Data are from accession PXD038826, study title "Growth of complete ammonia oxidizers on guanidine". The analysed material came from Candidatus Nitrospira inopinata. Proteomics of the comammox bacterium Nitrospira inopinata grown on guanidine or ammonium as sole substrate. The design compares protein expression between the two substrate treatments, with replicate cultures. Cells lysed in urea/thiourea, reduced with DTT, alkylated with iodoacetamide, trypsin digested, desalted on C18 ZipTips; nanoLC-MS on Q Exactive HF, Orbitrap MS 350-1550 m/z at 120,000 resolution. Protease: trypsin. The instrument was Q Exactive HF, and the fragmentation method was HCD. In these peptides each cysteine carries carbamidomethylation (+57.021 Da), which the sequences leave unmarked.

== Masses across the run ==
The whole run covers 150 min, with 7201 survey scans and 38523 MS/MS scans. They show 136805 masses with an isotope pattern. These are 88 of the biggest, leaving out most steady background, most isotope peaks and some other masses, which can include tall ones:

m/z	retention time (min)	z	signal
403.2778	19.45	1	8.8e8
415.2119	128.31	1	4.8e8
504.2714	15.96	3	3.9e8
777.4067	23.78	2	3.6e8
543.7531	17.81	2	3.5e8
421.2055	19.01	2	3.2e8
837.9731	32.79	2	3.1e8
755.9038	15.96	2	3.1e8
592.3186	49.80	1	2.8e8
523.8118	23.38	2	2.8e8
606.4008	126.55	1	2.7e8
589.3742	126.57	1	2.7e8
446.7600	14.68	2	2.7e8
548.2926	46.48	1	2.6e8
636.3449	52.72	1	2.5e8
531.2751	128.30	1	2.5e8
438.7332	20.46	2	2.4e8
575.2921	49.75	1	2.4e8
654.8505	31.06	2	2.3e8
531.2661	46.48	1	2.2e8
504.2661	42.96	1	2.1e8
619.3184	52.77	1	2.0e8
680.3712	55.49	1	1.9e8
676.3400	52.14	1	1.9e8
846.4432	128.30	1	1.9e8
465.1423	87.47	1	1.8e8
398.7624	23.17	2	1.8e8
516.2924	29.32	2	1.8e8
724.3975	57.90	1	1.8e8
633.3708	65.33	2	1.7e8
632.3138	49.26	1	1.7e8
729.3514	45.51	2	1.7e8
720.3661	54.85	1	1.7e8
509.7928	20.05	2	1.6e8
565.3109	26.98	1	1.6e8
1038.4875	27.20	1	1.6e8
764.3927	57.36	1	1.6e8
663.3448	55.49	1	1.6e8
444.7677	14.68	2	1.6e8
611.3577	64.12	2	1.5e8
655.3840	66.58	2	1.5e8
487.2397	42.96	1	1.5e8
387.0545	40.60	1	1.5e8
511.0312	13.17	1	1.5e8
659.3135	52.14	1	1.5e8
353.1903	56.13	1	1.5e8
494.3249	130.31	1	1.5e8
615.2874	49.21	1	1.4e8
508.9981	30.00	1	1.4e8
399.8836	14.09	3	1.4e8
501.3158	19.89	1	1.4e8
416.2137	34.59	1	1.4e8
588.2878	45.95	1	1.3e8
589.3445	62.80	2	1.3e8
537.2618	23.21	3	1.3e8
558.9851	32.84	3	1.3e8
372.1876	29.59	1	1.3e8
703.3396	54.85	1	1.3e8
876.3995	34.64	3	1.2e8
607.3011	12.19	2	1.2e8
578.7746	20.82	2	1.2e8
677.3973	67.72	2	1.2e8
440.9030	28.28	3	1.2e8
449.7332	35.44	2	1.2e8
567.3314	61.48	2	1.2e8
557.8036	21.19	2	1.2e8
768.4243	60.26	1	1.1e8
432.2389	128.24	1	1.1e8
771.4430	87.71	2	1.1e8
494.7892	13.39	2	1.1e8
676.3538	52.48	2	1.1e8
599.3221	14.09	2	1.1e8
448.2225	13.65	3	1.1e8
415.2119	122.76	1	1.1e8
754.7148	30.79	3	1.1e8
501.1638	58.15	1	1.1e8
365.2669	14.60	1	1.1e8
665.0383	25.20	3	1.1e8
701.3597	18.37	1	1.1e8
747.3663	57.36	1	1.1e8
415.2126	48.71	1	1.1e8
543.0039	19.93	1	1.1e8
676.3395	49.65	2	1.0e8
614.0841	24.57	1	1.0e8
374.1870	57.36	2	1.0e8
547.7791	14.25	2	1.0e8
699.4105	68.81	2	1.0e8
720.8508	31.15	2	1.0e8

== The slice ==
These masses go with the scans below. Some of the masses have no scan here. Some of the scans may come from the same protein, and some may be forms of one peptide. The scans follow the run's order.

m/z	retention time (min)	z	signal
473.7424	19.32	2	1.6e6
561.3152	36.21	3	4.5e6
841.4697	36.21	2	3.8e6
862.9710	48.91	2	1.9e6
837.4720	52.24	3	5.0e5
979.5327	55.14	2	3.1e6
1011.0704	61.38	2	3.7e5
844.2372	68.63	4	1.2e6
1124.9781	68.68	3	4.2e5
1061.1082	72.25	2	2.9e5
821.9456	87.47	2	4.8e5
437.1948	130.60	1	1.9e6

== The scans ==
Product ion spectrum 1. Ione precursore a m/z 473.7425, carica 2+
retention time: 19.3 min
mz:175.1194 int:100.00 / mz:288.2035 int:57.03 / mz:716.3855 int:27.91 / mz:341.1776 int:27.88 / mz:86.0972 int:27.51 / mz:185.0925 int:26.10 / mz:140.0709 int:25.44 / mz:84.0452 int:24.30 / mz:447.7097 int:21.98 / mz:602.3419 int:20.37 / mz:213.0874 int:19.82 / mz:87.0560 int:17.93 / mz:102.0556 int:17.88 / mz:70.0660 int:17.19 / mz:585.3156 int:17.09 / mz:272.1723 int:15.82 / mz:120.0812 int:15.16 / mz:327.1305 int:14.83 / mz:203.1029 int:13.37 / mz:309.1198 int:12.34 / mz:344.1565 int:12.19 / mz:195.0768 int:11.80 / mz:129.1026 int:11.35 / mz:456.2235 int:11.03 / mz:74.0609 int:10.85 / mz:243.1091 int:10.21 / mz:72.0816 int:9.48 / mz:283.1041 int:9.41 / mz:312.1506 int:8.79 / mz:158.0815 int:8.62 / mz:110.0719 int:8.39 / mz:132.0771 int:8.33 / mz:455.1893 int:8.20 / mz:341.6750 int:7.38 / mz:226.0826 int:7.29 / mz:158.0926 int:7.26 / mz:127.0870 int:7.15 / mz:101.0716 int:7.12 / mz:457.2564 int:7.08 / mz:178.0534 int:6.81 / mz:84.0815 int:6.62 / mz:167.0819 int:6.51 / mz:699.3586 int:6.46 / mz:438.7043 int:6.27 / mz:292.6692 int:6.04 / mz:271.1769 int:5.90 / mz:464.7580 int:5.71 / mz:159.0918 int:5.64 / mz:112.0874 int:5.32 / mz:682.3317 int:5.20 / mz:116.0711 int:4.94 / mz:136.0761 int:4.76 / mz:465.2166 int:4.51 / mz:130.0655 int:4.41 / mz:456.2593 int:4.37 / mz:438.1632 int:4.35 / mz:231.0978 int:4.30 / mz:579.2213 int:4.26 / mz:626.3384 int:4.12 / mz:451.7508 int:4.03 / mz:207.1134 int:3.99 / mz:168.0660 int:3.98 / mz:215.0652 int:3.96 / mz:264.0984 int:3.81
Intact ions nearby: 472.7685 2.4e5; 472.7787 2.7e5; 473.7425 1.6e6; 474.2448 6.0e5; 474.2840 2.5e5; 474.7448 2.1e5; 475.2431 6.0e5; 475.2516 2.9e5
Proposed sequence: ETNQWIR (low, 60%)
From: SGNH hydrolase-type esterase domain-containing protein (NITINOP_2428, A0A0S4KVZ5, Candidatus Nitrospira), if the peptide is right
Peaks accounted for: 74.0609 T immonium, 84.0452 E-18 immonium, 86.0972 L/I immonium, 87.0560 N immonium, 101.0716 Q immonium, 102.0556 a1, 112.0874 R-17 immonium, 158.0926 y1-17, 159.0918 W immonium, 175.1194 y1, 203.1029 a2, 213.0874 b2-18, 231.0978 b2, 243.1091 int(NQ), 271.1769 y2-17, 288.2035 y2, 327.1305 b3-18, 344.1565 int(TNQ), 455.1893 b4-18, 457.2564 y3-17, 585.3156 y4-17, 602.3419 y4, 699.3586 y5-17, 716.3855 y5

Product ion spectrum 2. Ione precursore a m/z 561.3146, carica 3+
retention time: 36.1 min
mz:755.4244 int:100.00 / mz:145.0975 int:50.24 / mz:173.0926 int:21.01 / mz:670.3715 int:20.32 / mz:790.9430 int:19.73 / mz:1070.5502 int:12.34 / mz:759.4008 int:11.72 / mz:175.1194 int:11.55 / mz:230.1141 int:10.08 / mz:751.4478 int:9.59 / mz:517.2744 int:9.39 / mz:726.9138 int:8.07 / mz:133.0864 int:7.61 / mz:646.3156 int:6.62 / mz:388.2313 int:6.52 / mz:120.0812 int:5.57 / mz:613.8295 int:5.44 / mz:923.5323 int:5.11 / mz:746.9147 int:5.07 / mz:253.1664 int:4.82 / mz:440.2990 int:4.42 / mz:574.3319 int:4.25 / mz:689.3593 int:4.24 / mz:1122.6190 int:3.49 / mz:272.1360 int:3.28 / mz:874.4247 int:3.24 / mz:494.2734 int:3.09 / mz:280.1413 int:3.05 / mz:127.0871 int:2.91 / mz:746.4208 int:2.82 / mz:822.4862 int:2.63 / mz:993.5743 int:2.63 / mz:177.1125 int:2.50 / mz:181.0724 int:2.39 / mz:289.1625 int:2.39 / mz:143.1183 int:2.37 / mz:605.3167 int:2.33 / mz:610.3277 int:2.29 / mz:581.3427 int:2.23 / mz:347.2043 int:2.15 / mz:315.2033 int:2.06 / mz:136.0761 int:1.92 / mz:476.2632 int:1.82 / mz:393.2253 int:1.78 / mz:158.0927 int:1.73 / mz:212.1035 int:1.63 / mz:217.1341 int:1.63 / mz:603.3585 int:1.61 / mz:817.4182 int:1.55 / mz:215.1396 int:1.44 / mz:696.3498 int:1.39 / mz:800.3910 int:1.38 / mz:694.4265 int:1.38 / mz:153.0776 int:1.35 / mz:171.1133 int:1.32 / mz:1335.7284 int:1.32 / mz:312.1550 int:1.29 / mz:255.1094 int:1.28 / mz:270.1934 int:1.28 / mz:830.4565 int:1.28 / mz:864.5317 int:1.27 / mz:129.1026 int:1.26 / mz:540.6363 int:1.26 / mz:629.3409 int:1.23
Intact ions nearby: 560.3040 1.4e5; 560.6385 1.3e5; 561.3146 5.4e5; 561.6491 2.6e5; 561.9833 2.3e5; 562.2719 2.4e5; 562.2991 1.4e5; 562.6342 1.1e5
Proposed sequence: TAGLLRPVDLEEVNR (very high, 99%)
From: ABC transporter, periplasmic binding component, Fe3+ transport system (fbpA, A0A0S4KUN7, Candidatus Nitrospira)
Peaks accounted for: 143.1183 int(GL-28), 145.0975 a2, 158.0927 y1-17, 171.1133 int(GL), 173.0926 b2, 175.1194 y1, 212.1035 b3-18, 230.1141 b3, 270.1934 int(LR), 272.1360 y2-17, 289.1625 y2, 312.1550 int(PVD), 388.2313 y3, 440.2990 int(GLLR), 517.2744 y4, 574.3319 b11-18(2+), 605.3167 y10-17(2+), 613.8295 y10(2+), 646.3156 y5, 670.3715 y11(2+), 726.9138 y12(2+), 746.4208 y13-18(2+), 746.9147 y13-17(2+), 755.4244 y13(2+), 759.4008 y6, 790.9430 y14(2+), 874.4247 y7, 923.5323 b9, 1070.5502 y9

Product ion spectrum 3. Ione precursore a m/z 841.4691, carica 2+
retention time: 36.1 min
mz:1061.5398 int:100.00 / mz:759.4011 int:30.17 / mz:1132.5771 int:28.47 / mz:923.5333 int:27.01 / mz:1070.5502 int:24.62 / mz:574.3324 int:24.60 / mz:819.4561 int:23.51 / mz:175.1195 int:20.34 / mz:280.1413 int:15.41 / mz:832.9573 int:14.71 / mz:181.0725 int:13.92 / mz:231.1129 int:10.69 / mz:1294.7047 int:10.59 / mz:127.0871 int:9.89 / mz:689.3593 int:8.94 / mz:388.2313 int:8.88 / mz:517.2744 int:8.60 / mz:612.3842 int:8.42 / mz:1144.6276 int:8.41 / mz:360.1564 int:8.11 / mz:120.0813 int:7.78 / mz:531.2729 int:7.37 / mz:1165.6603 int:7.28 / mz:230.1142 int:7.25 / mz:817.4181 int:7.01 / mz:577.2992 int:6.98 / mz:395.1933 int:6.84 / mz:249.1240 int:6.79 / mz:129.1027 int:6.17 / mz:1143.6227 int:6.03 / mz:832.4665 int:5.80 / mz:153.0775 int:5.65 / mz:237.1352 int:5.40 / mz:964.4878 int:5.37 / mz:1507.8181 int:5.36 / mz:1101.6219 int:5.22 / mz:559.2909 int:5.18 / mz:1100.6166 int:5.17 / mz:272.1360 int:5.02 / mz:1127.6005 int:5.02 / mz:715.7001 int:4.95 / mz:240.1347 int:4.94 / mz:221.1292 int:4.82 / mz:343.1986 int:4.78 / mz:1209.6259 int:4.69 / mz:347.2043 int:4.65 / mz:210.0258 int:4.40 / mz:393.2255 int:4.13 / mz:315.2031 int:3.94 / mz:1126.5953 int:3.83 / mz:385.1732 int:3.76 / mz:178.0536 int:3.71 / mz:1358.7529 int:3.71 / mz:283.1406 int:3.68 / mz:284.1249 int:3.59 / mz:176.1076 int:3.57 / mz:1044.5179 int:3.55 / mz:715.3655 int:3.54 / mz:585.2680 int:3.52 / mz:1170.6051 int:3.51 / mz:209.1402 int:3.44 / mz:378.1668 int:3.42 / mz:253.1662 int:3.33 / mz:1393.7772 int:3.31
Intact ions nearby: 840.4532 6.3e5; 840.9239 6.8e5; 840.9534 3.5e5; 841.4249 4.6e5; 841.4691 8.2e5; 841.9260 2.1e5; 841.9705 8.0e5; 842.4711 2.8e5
Same neutral mass as scan 2, in a different charge state and at about the same time. Shared peaks include that scan's b3, b9, y1, y3, y4, y6 and y9.
Proposed sequence: TAGLLRPVDLEEVNR (very high, 99%)
From: ABC transporter, periplasmic binding component, Fe3+ transport system (fbpA, A0A0S4KUN7, Candidatus Nitrospira)
Peaks accounted for: 175.1195 y1, 230.1142 b3, 272.1360 y2-17, 315.2031 a4, 343.1986 b4, 388.2313 y3, 517.2744 y4, 574.3324 b11-18(2+), 612.3842 b6, 759.4011 y6, 832.4665 precursor-18(2+), 832.9573 precursor-17(2+), 923.5333 b9, 1070.5502 y9, 1165.6603 b11, 1209.6259 y10-17, 1294.7047 b12, 1393.7772 b13, 1507.8181 b14

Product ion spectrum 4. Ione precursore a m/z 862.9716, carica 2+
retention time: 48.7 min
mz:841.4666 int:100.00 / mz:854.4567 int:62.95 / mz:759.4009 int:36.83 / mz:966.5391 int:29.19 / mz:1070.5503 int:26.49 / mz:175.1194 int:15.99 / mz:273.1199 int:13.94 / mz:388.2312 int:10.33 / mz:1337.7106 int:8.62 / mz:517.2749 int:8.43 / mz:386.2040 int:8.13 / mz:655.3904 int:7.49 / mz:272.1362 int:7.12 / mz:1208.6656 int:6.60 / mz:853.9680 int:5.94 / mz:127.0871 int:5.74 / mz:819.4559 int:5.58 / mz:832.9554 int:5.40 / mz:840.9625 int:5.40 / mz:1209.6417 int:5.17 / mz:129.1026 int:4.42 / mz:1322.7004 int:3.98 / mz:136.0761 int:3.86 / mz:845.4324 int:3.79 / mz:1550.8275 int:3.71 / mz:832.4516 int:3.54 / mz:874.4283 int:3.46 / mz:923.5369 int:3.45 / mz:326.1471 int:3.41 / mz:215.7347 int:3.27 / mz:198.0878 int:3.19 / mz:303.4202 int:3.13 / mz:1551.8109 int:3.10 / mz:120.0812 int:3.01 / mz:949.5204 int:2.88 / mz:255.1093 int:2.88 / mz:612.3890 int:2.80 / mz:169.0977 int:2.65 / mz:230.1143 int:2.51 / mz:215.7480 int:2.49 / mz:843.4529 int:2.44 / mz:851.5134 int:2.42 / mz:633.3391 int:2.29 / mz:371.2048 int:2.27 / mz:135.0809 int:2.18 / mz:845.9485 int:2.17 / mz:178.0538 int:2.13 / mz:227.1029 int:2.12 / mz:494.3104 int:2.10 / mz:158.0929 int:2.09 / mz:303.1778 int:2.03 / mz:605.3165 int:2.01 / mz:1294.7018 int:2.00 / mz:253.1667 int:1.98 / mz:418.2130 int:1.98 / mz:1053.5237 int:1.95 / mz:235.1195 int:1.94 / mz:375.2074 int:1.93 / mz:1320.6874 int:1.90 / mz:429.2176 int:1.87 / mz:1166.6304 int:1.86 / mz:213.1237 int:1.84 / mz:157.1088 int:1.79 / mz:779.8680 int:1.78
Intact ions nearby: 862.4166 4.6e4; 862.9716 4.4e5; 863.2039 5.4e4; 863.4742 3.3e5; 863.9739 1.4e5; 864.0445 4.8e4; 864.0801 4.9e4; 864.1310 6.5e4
Compared with scan 3, the neutral mass is about 43.00 Da heavier. Shared peaks include that scan's y1, y3, y4, y6 and y9. Moved by the same mass: that scan's b3 to 273.1199, b4 to 386.2040, b6 to 655.3904, b9 to 966.5391, b11 to 1208.6656.
Proposed sequence: [Carbamyl]-TAGLLRPVDLEEVNR (high, 90%)
From: ABC transporter, periplasmic binding component, Fe3+ transport system (fbpA, A0A0S4KUN7, Candidatus Nitrospira)
Peaks accounted for: 157.1088 y1-18, 158.0929 y1-17, 175.1194 y1, 198.0878 b2-18, 255.1093 b3-18, 272.1362 y2-17, 273.1199 b3, 371.2048 y3-17, 386.2040 b4, 388.2312 y3, 517.2749 y4, 605.3165 y10-17(2+), 655.3904 b6, 759.4009 y6, 851.5134 b8, 853.9680 precursor-18(2+), 854.4567 precursor-17(2+), 874.4283 y7, 949.5204 b9-17, 966.5391 b9, 1053.5237 y9-17, 1070.5503 y9, 1208.6656 b11, 1320.6874 b12-17, 1322.7004 y11-17, 1337.7106 b12, 1550.8275 b14

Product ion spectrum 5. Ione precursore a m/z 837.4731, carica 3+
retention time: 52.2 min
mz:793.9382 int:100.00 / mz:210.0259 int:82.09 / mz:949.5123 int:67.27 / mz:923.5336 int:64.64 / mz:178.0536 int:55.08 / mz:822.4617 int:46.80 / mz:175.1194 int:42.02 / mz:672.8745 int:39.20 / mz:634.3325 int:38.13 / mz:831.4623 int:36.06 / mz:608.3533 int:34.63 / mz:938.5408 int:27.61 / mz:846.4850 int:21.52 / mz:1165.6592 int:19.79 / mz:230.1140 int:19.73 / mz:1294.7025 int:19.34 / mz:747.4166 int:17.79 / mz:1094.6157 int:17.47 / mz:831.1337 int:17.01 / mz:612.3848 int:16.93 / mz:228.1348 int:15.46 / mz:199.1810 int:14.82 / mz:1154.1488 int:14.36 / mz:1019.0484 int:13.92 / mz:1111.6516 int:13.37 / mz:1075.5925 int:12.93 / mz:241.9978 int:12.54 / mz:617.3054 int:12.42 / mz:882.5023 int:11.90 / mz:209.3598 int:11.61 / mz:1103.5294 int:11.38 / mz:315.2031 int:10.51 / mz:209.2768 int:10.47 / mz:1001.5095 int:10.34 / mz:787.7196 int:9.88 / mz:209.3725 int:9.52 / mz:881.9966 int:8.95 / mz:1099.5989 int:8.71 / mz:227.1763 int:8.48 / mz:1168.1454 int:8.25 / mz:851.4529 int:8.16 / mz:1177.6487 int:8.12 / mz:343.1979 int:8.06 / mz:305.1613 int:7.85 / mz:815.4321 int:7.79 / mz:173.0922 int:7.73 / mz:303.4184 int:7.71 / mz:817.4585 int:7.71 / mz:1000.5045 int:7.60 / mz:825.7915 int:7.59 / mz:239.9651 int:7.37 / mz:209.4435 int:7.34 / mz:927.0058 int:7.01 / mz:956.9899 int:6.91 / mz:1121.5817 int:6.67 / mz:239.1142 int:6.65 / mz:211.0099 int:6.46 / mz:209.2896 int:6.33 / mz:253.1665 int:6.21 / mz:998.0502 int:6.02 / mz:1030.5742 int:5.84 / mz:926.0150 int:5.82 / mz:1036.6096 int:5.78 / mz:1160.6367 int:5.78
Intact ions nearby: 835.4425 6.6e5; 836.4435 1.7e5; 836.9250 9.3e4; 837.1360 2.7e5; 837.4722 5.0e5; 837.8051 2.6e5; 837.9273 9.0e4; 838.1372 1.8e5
Proposed sequence: TAGLLRPVDLEEVNRVIPSQFR selected as M+1 (very high, 99%)
From: ABC transporter, periplasmic binding component, Fe3+ transport system (fbpA, A0A0S4KUN7, Candidatus Nitrospira)
Peaks accounted for: 173.0922 b2, 175.1194 y1, 199.1810 int(LL-28), 227.1763 int(LL), 230.1140 b3, 305.1613 y2-17, 315.2031 a4, 343.1979 b4, 608.3533 y10(2+), 612.3848 b6, 617.3054 y5-17, 634.3325 y5, 672.8745 y11(2+), 747.4166 y6, 793.9382 y13(2+), 831.1337 precursor-18(3+), 831.4623 precursor-17(3+), 846.4850 y7, 851.4529 y14(2+), 881.9966 b16(2+), 882.5023 b16(2+) M+1, 923.5336 b9, 938.5408 b17(2+), 949.5123 y16(2+), 1019.0484 y17-17(2+), 1030.5742 b19(2+), 1036.6096 b10, 1075.5925 y18-17(2+), 1094.6157 b20(2+), 1099.5989 y9-17, 1160.6367 y20-17(2+), 1165.6592 b11, 1168.1454 b21(2+), 1294.7025 b12

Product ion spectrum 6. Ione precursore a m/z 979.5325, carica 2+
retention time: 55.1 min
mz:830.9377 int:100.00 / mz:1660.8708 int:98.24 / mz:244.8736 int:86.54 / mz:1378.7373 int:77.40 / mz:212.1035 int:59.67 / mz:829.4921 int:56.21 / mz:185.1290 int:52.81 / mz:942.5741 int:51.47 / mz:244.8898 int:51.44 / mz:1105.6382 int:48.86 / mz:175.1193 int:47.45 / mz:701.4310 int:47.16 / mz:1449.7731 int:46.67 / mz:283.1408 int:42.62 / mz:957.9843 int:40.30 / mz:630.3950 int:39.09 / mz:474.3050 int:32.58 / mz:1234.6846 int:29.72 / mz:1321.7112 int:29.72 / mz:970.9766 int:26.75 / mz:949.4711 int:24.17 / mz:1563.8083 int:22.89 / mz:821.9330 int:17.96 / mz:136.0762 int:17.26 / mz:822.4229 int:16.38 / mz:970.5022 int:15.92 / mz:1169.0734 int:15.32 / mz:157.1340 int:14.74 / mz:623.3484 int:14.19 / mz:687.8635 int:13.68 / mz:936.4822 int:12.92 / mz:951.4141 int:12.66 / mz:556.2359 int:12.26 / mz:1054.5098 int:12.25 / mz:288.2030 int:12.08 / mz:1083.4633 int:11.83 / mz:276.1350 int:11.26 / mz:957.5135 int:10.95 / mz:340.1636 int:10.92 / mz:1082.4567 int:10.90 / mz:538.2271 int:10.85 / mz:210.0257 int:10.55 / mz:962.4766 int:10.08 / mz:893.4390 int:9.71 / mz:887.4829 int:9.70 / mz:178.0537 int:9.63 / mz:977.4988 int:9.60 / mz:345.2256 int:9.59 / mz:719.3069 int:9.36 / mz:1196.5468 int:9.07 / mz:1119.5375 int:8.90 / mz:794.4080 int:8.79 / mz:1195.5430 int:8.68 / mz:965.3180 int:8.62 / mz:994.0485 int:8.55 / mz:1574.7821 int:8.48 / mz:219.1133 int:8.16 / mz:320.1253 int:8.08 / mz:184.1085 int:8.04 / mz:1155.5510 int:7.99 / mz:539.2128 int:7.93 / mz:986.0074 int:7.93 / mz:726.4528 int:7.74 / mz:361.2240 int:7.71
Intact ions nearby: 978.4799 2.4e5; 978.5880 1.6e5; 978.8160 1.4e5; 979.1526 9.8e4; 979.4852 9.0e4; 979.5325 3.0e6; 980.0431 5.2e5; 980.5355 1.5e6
Proposed sequence: IAIPNAGSEYLQAGVSVLR (high, 90%)
From: ABC transporter, periplasmic binding component, Fe3+ transport system (fbpA, A0A0S4KUN7, Candidatus Nitrospira)
Peaks accounted for: 136.0762 Y immonium, 157.1340 a2, 175.1193 y1, 184.1085 int(PN-28), 185.1290 b2, 212.1035 int(PN), 283.1408 int(PNA), 288.2030 y2, 340.1636 int(PNAG), 474.3050 y4, 556.2359 int(PNAGSE), 630.3950 y6, 701.4310 y7, 821.9330 y16-18(2+), 822.4229 y16-17(2+), 829.4921 y8, 830.9377 y16(2+), 887.4829 y17(2+), 942.5741 y9, 1105.6382 y10, 1234.6846 y11, 1321.7112 y12, 1378.7373 y13, 1449.7731 y14, 1563.8083 y15, 1660.8708 y16

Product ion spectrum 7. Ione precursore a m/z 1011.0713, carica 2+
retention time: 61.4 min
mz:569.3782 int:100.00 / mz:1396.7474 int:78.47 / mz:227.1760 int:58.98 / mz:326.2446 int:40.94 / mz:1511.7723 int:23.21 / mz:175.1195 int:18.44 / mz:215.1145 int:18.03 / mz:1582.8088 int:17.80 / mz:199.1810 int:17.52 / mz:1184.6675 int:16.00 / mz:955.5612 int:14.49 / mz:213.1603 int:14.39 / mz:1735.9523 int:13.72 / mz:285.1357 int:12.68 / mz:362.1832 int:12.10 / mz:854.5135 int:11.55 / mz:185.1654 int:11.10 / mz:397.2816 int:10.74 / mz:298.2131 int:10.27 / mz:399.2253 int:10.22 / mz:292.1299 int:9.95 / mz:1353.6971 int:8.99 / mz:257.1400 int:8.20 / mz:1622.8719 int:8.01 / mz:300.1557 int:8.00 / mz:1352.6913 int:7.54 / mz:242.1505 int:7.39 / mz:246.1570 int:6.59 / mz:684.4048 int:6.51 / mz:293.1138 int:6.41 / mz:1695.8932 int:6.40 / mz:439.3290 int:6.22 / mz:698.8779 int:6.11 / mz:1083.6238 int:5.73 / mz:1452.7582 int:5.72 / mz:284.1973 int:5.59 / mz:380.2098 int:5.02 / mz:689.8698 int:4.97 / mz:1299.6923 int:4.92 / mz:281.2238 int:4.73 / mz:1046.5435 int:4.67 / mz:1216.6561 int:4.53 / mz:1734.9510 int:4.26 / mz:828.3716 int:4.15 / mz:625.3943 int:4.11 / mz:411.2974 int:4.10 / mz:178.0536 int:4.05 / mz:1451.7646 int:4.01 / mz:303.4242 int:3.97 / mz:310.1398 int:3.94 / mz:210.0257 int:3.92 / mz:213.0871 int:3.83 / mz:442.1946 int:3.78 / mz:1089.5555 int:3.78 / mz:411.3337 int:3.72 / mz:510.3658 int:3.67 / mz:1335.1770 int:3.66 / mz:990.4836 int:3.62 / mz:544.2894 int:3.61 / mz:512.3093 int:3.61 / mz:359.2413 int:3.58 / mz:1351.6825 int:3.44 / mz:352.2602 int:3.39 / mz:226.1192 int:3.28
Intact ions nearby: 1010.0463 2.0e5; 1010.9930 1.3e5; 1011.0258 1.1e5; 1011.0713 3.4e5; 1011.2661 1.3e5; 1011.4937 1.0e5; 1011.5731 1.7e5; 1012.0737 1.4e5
Proposed sequence: LLVLADPDTQTGLDPLLAR (very high, 99%)
From: ABC-type uncharacterized transport system domain-containing protein (NITINOP_1700, A0A0S4KQF7, Candidatus Nitrospira)
Peaks accounted for: 175.1195 y1, 185.1654 int(LV-28), 199.1810 a2, 213.0871 int(DP), 213.1603 int(LV), 227.1760 b2, 246.1570 y2, 284.1973 int(VLA), 298.2131 int(LLA), 300.1557 int(LAD), 326.2446 b3, 359.2413 y3, 397.2816 int(LVLA), 399.2253 int(VLAD), 411.3337 a4, 439.3290 b4, 442.1946 int(PDTQ), 510.3658 b5, 569.3782 y5, 625.3943 b6, 684.4048 y6, 689.8698 y13-18(2+), 698.8779 y13(2+), 854.5135 y8, 955.5612 y9, 1083.6238 y10, 1184.6675 y11, 1299.6923 y12, 1396.7474 y13, 1452.7582 b14, 1511.7723 y14, 1582.8088 y15, 1695.8932 y16

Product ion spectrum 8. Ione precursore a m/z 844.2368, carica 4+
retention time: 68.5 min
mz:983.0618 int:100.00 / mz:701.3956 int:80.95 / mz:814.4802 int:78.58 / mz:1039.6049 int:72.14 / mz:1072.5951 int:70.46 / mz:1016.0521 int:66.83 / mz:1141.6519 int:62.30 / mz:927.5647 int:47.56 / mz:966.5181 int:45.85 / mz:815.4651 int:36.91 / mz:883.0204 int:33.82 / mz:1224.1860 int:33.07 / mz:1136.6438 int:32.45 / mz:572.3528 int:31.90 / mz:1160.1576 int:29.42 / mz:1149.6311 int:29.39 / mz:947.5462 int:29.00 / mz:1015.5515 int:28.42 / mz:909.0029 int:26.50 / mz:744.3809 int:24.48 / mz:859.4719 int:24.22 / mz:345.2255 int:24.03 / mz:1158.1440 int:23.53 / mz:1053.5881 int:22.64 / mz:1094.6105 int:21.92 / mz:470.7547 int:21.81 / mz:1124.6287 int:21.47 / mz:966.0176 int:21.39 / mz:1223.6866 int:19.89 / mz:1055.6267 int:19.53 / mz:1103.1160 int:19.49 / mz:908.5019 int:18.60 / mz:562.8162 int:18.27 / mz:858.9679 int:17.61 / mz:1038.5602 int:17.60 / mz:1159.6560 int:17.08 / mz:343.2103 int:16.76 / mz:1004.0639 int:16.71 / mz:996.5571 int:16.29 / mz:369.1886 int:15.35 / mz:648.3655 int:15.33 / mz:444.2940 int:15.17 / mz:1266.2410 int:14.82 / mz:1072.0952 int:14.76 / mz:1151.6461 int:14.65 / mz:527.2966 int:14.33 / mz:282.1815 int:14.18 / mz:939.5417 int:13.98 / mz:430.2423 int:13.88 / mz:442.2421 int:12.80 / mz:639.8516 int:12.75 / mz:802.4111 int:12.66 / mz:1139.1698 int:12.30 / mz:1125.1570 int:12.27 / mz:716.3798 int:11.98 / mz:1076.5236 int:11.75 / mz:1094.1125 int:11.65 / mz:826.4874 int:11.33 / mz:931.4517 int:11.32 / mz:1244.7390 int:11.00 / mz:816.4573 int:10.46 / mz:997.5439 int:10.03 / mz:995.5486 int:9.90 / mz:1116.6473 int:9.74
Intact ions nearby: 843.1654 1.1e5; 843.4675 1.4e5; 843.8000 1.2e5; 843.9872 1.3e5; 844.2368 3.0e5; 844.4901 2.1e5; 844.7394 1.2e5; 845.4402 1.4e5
Proposed sequence: no confident match

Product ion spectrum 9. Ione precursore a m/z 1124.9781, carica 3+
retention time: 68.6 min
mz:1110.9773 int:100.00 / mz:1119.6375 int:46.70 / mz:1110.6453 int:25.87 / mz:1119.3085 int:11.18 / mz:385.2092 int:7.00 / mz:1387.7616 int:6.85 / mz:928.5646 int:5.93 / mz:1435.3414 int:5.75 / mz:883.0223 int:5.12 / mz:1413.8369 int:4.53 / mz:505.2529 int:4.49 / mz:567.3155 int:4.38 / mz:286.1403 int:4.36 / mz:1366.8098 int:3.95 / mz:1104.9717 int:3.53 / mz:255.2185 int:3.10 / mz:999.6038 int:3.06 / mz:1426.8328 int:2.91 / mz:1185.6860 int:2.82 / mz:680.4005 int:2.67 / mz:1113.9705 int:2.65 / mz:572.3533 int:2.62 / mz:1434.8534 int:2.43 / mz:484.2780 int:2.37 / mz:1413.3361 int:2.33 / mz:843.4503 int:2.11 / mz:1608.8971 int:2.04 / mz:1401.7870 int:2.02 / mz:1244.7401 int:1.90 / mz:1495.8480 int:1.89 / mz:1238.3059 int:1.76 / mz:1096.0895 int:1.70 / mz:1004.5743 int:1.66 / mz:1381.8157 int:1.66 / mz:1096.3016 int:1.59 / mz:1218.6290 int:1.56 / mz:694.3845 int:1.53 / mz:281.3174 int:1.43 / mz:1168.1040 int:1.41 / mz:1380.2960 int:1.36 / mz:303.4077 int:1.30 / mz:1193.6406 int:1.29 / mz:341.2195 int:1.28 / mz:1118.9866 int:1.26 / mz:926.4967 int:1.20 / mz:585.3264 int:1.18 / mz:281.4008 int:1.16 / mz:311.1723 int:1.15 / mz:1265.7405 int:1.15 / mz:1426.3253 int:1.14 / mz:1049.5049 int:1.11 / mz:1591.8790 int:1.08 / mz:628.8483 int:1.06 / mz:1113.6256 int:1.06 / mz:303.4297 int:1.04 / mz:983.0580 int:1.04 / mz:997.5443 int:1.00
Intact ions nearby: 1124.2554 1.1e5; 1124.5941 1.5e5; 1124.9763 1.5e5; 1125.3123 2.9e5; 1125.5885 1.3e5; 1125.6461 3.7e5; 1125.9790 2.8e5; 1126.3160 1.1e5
Proposed sequence: NSFRPAAVPLAK[Carbamyl]LAELREPTLQLIEQVGLR (very low, 35%)
From: ABC transporter, periplasmic binding component, Fe3+ transport system (fbpA, A0A0S4KUN7, Candidatus Nitrospira), if the peptide is right
Peaks accounted for: 505.2529 b4, 572.3533 y5, 843.4503 b8, 883.0223 y15(2+), 983.0580 y17(2+), 1119.3085 precursor-17(3+), 1265.7405 y22(2+), 1366.8098 y12, 1426.3253 y26-17(2+), 1426.8328 y26-17(2+) M+1, 1434.8534 y26(2+), 1495.8480 y13, 1608.8971 b15

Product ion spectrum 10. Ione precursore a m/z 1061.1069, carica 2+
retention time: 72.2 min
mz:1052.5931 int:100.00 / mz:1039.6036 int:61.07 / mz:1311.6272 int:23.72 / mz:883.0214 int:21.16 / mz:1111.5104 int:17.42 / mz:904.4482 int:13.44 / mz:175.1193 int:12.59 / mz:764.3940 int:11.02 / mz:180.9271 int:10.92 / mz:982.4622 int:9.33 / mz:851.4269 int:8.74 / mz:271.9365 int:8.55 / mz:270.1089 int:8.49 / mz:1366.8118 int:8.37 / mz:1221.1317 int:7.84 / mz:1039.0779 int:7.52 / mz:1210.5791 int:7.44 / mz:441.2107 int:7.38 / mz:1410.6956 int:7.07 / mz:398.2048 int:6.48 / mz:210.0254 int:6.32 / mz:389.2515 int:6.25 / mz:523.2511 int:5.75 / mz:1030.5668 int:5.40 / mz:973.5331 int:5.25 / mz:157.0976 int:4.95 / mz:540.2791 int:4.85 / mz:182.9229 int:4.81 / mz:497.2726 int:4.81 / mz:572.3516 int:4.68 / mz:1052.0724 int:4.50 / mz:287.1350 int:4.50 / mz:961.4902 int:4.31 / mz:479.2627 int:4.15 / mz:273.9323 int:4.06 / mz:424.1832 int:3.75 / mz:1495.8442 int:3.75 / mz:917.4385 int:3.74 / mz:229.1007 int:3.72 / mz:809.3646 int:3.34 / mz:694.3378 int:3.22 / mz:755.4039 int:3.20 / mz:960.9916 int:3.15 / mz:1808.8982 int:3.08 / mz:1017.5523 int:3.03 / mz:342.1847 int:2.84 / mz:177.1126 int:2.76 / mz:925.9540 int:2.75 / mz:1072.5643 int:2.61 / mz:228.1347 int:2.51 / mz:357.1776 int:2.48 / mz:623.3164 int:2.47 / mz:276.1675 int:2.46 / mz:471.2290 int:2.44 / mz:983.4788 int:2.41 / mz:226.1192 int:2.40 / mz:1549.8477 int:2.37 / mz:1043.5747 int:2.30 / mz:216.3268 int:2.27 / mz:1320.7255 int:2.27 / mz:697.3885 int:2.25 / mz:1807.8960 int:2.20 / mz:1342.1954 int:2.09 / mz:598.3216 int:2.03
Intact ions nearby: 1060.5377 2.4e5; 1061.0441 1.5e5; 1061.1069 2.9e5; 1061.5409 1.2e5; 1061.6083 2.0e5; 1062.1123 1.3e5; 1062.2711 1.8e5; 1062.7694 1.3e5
Proposed sequence: [Carbamyl]-LAELREPTLQLIEQVGLR (low, 40%)
From: ABC transporter, periplasmic binding component, Fe3+ transport system (fbpA, A0A0S4KUN7, Candidatus Nitrospira), if the peptide is right
Peaks accounted for: 157.0976 b1, 175.1193 y1, 228.1347 b2, 357.1776 b3, 572.3516 y5, 755.4039 b6, 883.0214 y15(2+), 1052.5931 precursor-17(2+), 1366.8118 y12, 1495.8442 y13, 1549.8477 b13

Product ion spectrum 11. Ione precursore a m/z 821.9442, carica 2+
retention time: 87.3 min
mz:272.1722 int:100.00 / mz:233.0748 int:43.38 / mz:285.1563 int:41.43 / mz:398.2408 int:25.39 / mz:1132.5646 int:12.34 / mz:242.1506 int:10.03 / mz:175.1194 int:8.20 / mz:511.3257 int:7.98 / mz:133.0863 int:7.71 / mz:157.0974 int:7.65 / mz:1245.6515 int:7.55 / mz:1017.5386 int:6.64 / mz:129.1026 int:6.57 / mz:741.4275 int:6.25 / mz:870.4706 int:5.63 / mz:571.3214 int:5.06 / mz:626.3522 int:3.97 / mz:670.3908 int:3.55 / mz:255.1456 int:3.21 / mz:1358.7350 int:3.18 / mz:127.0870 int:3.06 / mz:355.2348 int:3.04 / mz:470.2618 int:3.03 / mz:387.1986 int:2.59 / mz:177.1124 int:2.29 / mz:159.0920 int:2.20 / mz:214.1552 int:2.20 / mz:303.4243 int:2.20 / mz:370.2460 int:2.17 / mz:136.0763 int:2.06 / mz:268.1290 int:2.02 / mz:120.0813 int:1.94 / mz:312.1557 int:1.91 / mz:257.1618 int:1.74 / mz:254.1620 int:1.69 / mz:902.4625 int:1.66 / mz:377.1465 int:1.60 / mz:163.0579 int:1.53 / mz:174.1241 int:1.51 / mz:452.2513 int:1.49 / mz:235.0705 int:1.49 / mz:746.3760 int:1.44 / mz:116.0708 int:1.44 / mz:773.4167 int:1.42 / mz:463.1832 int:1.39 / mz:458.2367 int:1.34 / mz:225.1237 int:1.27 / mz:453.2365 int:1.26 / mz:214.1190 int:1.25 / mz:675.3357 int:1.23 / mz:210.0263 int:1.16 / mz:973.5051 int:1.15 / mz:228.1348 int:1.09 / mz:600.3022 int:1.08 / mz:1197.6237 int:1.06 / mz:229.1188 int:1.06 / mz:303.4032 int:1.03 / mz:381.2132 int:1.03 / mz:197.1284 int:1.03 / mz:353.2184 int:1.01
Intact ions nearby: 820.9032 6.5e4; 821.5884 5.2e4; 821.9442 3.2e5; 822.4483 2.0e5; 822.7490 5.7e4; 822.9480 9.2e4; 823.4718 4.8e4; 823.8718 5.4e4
Proposed sequence: [Carbamyl]-IQLLDFEAVLADPR (high, 90%)
From: SGNH hydrolase-type esterase domain-containing protein (NITINOP_2428, A0A0S4KVZ5, Candidatus Nitrospira)
Peaks accounted for: 120.0813 F immonium, 129.1026 a1, 157.0974 b1, 175.1194 y1, 214.1552 int(QL-28), 229.1188 int(LD), 242.1506 int(QL), 254.1620 y2-18, 255.1456 y2-17, 257.1618 a2, 268.1290 b2-17, 272.1722 y2, 285.1563 b2, 355.2348 int(QLL), 370.2460 a3, 381.2132 b3-17, 387.1986 y3, 398.2408 b3, 458.2367 y4, 463.1832 int(DFEA), 470.2618 int(QLLD), 511.3257 b4, 571.3214 y5, 626.3522 b5, 670.3908 y6, 741.4275 y7, 773.4167 b6, 870.4706 y8, 902.4625 b7, 973.5051 b8, 1017.5386 y9, 1132.5646 y10, 1245.6515 y11, 1358.7350 y12

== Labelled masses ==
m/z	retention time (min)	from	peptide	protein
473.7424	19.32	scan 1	ETNQWIR (uncertain)	SGNH hydrolase-type esterase domain-containing protein (A0A0S4KVZ5), if the peptide is right
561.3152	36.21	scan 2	TAGLLRPVDLEEVNR	fbpA
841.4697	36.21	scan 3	TAGLLRPVDLEEVNR	fbpA
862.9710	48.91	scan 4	[Carbamyl]-TAGLLRPVDLEEVNR	fbpA
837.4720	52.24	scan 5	TAGLLRPVDLEEVNRVIPSQFR selected as M+1	fbpA
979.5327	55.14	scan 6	IAIPNAGSEYLQAGVSVLR	fbpA
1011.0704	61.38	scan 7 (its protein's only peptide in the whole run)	LLVLADPDTQTGLDPLLAR	ABC-type uncharacterized transport system domain-containing protein (A0A0S4KQF7) (rests on one peptide)
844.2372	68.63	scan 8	not assigned	-
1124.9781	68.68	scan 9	NSFRPAAVPLAK[Carbamyl]LAELREPTLQLIEQVGLR (only a guess)	fbpA, if the peptide is right
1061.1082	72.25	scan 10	[Carbamyl]-LAELREPTLQLIEQVGLR (only a guess)	fbpA, if the peptide is right
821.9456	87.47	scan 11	[Carbamyl]-IQLLDFEAVLADPR	SGNH hydrolase-type esterase domain-containing protein (A0A0S4KVZ5)
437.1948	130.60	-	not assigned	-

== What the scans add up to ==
- Scans 2, 3, 4, 5 and 6: 3 peptides of ABC transporter, periplasmic binding component, Fe3+ transport system (fbpA, A0A0S4KUN7, Candidatus Nitrospira). These scans cover residues 109-130 and 173-191 of its 353 residues. Scans 9 and 10 may belong here too.